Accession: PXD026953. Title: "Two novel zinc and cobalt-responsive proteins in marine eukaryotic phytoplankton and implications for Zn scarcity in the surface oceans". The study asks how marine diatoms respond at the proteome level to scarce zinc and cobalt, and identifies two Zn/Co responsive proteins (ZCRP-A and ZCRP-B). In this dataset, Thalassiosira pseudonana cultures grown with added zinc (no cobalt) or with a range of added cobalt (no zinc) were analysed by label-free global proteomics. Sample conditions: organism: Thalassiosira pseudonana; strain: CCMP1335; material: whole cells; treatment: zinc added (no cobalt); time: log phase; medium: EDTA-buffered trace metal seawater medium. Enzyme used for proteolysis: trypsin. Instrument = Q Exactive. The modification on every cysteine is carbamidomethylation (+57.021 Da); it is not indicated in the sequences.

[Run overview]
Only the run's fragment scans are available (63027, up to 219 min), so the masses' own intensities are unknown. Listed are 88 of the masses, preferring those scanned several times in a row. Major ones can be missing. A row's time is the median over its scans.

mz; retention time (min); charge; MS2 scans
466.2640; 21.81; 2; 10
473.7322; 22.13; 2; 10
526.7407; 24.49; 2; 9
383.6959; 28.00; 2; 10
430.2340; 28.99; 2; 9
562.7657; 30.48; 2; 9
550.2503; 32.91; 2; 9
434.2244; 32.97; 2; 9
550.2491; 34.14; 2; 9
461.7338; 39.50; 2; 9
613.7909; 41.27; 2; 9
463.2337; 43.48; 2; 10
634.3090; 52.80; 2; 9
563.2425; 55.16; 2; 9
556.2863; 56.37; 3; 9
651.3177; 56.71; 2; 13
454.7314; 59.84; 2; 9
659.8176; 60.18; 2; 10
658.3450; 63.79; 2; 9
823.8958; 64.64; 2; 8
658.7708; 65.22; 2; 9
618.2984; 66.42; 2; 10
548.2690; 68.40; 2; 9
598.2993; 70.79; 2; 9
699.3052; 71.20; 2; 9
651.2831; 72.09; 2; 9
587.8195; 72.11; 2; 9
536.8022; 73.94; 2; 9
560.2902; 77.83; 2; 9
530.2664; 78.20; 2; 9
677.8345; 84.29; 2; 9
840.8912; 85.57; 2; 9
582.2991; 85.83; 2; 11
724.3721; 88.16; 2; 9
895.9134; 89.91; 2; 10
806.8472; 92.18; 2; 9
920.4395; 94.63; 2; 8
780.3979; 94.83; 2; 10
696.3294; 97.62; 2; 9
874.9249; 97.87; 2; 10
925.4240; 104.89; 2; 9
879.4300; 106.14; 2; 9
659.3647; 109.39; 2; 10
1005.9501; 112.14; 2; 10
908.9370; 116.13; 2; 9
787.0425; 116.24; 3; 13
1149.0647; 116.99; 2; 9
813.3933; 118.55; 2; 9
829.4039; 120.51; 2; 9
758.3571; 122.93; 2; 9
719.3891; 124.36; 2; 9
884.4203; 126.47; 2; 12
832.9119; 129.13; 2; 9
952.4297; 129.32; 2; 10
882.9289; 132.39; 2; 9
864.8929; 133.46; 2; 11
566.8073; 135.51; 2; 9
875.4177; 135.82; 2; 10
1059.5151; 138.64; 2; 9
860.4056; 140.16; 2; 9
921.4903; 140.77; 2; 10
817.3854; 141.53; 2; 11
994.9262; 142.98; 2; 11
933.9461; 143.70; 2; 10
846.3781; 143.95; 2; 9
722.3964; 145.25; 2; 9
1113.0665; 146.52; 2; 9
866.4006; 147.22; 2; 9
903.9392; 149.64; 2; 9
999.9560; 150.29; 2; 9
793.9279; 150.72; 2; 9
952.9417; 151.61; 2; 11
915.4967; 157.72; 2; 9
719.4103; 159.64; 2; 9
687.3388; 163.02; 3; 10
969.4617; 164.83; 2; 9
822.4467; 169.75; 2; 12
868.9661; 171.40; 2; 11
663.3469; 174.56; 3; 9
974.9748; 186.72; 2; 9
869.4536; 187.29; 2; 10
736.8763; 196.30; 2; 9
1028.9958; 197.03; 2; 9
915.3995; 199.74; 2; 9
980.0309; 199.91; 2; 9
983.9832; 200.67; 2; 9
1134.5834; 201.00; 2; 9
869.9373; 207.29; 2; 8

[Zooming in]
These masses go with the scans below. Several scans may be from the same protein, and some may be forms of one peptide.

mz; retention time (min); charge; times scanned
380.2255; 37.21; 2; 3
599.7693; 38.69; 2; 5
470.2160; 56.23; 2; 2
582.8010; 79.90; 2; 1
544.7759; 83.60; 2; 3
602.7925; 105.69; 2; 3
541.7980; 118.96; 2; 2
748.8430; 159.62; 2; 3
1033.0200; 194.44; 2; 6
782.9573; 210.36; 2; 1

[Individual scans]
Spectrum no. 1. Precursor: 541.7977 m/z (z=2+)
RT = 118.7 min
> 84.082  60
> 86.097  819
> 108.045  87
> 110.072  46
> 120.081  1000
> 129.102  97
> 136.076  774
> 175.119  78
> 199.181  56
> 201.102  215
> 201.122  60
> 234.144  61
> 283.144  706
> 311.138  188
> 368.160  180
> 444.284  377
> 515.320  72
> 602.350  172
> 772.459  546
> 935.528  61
Candidate sequences:
1. FYGLSAPLSK (prob. 99%)
Annotated peaks: imm K-NH3 at 84.08, imm L/I at 86.10, imm F at 120.08, y1-H2O at 129.10, imm Y at 136.08, int LS at 201.12, y2 at 234.14, a2 at 283.14, b2 at 311.14, b3 at 368.16, y4 at 444.28, y5 at 515.32, y6 at 602.35, y8 at 772.46, y9 at 935.53

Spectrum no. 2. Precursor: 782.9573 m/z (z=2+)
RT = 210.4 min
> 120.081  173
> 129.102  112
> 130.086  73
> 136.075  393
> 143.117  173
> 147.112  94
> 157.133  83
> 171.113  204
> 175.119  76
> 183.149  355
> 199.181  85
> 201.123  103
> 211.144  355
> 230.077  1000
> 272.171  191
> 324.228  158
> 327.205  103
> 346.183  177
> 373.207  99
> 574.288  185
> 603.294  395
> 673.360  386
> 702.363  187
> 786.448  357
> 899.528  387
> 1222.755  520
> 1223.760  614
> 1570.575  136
Candidate sequences:
1. DNLPLLLLVIDNGR (prob. 65%)
2. DNLPLLIIVIDNGR (prob. 30%)
Annotated peaks under the best match: y1 at 175.12, int LP-CO at 183.15, int LP at 211.14, b2 at 230.08, int LPL at 324.23, y3 at 346.18, y5 at 574.29, y6 at 673.36, y7 at 786.45, y8 at 899.53, y11 at 1222.76, y11 isotope at 1223.76

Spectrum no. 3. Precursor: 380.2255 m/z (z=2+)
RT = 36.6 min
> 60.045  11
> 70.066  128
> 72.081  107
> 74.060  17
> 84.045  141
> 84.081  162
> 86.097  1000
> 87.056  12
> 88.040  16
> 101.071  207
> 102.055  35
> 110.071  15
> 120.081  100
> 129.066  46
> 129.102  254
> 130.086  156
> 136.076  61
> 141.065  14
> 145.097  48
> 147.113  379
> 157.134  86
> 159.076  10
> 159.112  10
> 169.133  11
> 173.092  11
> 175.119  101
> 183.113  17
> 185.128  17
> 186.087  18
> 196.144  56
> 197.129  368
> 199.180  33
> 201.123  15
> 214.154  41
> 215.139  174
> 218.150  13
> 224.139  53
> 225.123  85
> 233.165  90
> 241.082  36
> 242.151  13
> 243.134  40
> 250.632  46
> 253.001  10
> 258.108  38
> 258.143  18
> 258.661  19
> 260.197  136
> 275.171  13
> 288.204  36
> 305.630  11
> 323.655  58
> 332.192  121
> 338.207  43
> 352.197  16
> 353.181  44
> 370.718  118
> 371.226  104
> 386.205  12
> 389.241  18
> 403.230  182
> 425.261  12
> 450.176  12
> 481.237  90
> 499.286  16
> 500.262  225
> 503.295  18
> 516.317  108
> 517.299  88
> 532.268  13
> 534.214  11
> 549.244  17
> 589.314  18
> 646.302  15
Candidate sequences:
1. ELLAGQK picked at isotope +1 (prob. 98%)
Annotated peaks: imm E-H2O at 84.05, imm K-NH3 at 84.08, imm L/I at 86.10, imm Q at 101.07, a1 at 102.06, int AG at 129.07, y1-H2O at 129.10, y1-NH3 at 130.09, y1 at 147.11, int LA-CO at 157.13, int LA at 185.13, int GQ at 186.09, a2 at 215.14, b2-H2O at 225.12, int LAG at 242.15, b2 at 243.13, y2-NH3 at 258.14, y5++ at 258.66, y2 at 275.17, y3 at 332.19, b3-H2O at 338.21, p-H2O++ at 370.72, y4-NH3 at 386.21, y4 at 403.23, y5-NH3 at 499.29, y5 at 516.32

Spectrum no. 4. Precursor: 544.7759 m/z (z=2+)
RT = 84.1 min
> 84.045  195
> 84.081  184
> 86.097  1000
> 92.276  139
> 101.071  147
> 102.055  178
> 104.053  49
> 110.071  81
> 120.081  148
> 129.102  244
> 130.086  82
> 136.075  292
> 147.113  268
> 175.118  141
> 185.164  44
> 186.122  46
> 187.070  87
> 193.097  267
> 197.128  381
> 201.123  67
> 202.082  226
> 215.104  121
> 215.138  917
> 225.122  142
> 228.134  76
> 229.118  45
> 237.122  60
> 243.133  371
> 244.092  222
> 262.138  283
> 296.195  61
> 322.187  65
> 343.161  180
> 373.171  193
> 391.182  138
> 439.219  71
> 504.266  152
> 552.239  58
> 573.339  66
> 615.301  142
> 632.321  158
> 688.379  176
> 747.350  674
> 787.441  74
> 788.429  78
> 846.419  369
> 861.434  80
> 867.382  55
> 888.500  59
Candidate sequences:
1. ELVDQLEDK (prob. 99%)
Annotated peaks: imm E-H2O at 84.05, imm K-NH3 at 84.08, imm L/I at 86.10, imm Q at 101.07, a1 at 102.06, y1-H2O at 129.10, y1-NH3 at 130.09, y1 at 147.11, int VD at 215.10, a2 at 215.14, b2-H2O at 225.12, b2 at 243.13, int DQ at 244.09, y2 at 262.14, int VDQ at 343.16, y3-H2O at 373.17, y3 at 391.18, b4-H2O at 439.22, y4 at 504.27, y5-NH3 at 615.30, y5 at 632.32, y6 at 747.35, y7 at 846.42

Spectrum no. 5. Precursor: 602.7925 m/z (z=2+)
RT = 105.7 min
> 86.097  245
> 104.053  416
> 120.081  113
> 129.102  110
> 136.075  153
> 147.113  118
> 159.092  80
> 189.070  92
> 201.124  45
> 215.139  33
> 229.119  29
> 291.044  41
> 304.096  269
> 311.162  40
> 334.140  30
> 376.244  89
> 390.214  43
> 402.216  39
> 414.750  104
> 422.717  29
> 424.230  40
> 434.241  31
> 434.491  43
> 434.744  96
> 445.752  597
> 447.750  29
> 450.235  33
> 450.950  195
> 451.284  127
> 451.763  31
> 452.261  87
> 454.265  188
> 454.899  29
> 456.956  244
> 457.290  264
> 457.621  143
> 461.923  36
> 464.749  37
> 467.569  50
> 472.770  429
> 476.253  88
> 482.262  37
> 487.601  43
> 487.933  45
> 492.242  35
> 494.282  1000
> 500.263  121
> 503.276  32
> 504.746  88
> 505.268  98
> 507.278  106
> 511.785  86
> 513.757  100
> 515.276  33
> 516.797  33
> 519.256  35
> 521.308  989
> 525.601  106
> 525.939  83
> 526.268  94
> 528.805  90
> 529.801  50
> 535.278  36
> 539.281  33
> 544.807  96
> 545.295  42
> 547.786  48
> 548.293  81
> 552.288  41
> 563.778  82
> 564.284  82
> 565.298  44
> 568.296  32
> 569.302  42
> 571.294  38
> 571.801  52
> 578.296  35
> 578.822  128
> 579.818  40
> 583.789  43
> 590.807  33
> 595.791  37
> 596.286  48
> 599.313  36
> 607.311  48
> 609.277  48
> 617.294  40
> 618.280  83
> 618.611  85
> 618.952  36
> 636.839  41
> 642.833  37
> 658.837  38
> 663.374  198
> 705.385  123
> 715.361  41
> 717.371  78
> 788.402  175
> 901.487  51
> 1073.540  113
Candidate sequences:
1. MGDLANNVGWK (prob. 99%)
Annotated peaks: imm L/I at 86.10, imm M at 104.05, y1-H2O at 129.10, y1 at 147.11, imm W at 159.09, b2 at 189.07, b3 at 304.10, y3 at 390.21, y6 at 717.37, y7 at 788.40, y8 at 901.49, y10 at 1073.54

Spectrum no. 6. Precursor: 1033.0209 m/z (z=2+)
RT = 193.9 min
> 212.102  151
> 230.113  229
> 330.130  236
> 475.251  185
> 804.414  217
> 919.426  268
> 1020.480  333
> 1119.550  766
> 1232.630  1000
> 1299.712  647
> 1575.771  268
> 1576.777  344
Candidate sequences:
1. AGTLFDDIIVTDSLEEAQK (prob. 90%)
Annotated peaks: b3-H2O at 212.10, b3 at 230.11, int EEA at 330.13, y4 at 475.25, y7 at 804.41, y8 at 919.43, y9 at 1020.48, y10 at 1119.55, y11 at 1232.63, y14 at 1575.77, y14 isotope at 1576.78

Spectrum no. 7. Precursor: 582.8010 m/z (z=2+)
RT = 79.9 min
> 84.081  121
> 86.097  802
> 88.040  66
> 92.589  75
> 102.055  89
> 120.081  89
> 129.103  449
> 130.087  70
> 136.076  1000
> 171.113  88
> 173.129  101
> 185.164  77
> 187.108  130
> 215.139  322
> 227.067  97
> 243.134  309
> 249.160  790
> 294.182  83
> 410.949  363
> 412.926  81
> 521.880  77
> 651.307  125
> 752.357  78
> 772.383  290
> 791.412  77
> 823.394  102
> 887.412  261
Candidate sequences: no peptide assigned

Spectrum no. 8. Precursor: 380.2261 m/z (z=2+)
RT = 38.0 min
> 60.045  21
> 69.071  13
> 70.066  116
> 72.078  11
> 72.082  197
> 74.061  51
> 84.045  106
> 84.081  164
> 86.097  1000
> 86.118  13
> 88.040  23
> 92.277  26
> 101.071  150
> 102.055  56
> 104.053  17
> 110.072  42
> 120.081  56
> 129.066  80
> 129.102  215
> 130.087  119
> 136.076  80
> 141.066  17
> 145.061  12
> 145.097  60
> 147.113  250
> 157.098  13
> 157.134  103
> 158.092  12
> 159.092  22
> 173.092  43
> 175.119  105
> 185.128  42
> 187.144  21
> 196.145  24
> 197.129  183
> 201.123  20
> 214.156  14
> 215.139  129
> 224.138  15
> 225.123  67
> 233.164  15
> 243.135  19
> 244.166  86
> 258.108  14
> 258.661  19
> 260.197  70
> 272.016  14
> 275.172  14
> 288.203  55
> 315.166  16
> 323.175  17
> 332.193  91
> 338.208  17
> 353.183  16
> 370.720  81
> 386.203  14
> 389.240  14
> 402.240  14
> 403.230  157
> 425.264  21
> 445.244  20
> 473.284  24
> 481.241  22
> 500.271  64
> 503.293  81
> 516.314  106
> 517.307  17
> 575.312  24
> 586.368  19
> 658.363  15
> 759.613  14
Candidate sequences:
1. ELLAGQK picked at isotope +1 (prob. 99%)
Annotated peaks: imm E-H2O at 84.05, imm K-NH3 at 84.08, imm L/I at 86.10, imm Q at 101.07, a1 at 102.06, int AG at 129.07, y1-H2O at 129.10, y1-NH3 at 130.09, y1 at 147.11, int LA-CO at 157.13, int LA at 185.13, a2 at 215.14, b2-H2O at 225.12, b2 at 243.14, y5++ at 258.66, y2 at 275.17, y3-NH3 at 315.17, y3 at 332.19, b3-H2O at 338.21, p-H2O++ at 370.72, y4-NH3 at 386.20, y4 at 403.23, y5 at 516.31

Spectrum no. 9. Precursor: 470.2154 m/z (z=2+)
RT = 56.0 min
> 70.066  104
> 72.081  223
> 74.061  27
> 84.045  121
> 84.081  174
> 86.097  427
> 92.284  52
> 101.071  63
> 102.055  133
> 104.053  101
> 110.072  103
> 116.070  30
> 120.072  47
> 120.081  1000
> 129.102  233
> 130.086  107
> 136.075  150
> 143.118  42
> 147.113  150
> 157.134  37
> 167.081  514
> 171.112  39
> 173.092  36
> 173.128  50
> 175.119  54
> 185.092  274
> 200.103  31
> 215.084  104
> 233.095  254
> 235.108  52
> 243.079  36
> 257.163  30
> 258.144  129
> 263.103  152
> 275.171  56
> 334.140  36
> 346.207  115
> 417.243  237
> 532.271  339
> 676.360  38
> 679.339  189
Candidate sequences:
1. EMFDAAQK (prob. 99%)
Annotated peaks: imm E-H2O at 84.05, imm K-NH3 at 84.08, imm Q at 101.07, a1 at 102.06, imm M at 104.05, imm F at 120.08, y1-H2O at 129.10, y1-NH3 at 130.09, y1 at 147.11, int AQ at 200.10, a2 at 233.10, int FD-CO at 235.11, b2-H2O at 243.08, y2-NH3 at 258.14, int FD at 263.10, y2 at 275.17, int FDA at 334.14, y3 at 346.21, y4 at 417.24, y5 at 532.27, y6 at 679.34

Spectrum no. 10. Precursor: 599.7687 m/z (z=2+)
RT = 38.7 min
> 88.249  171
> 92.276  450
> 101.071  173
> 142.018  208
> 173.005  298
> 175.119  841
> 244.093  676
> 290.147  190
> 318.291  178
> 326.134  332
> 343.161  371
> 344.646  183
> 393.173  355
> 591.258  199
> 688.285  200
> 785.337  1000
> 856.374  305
Candidate sequences:
1. QDVAPPADDDR (prob. 99%)
Annotated peaks: a1 at 101.07, y1 at 175.12, b2 at 244.09, y2 at 290.15, b3-NH3 at 326.13, b3 at 343.16, y6++ at 344.65, y7++ at 393.17, p-NH3++ at 591.26, y6 at 688.29, y7 at 785.34, y8 at 856.37

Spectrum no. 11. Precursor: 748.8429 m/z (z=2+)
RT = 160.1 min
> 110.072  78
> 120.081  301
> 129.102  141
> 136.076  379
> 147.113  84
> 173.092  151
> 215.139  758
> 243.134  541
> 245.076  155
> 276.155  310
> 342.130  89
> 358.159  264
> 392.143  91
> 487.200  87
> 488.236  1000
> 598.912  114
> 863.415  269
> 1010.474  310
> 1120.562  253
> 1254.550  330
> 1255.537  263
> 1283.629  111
Candidate sequences:
1. LEDEFDFLPDEK (prob. 99%)
Annotated peaks: imm F at 120.08, y1-H2O at 129.10, y1 at 147.11, a2 at 215.14, b2 at 243.13, int ED at 245.08, y2 at 276.16, int PDE at 342.13, b3 at 358.16, int DEF at 392.14, b4 at 487.20, y4 at 488.24, y7 at 863.42, y8 at 1010.47, y10 at 1254.55

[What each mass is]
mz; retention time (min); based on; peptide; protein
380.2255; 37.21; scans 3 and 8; ELLAGQK picked at isotope +1; RL13A
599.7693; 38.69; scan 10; QDVAPPADDDR; Dehydrogenase E1 component domain-containing protein (B8C5Q0)
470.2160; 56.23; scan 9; EMFDAAQK; Calreticulin-like protein (B8C4G1)
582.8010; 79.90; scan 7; unlabelled; -
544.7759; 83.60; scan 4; ELVDQLEDK; RL13A
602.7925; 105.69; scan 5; MGDLANNVGWK; RL13A
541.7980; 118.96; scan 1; FYGLSAPLSK; Calreticulin-like protein (B8C4G1)
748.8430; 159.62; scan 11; LEDEFDFLPDEK; Calreticulin-like protein (B8C4G1)
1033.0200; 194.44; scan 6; AGTLFDDIIVTDSLEEAQK; Calreticulin-like protein (B8C4G1)
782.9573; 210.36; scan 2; DNLPLLLLVIDNGR (I or L uncertain); Dehydrogenase E1 component domain-containing protein (B8C5Q0)

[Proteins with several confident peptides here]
- Scans 1, 6, 9 and 11: 4 peptides of Calreticulin-like protein (THAPSDRAFT_34810, B8C4G1, Thalassiosira pseudonana). These scans cover residues 73-82, 201-212, 331-349 and 364-371 of its 376 residues.
- Scans 2 and 10: 2 peptides of Dehydrogenase E1 component domain-containing protein (THAPSDRAFT_16169, B8C5Q0, Thalassiosira pseudonana). These scans cover residues 148-158 and 184-197 of its 343 residues.
- Scans 3, 4, 5 and 8: 3 peptides of RL13A, ribosomal protein 13A 60S large ribosomal subunit (RL13A, B8C0R3, Thalassiosira pseudonana). These scans cover residues 26-32, 138-148 and 151-159 of its 201 residues.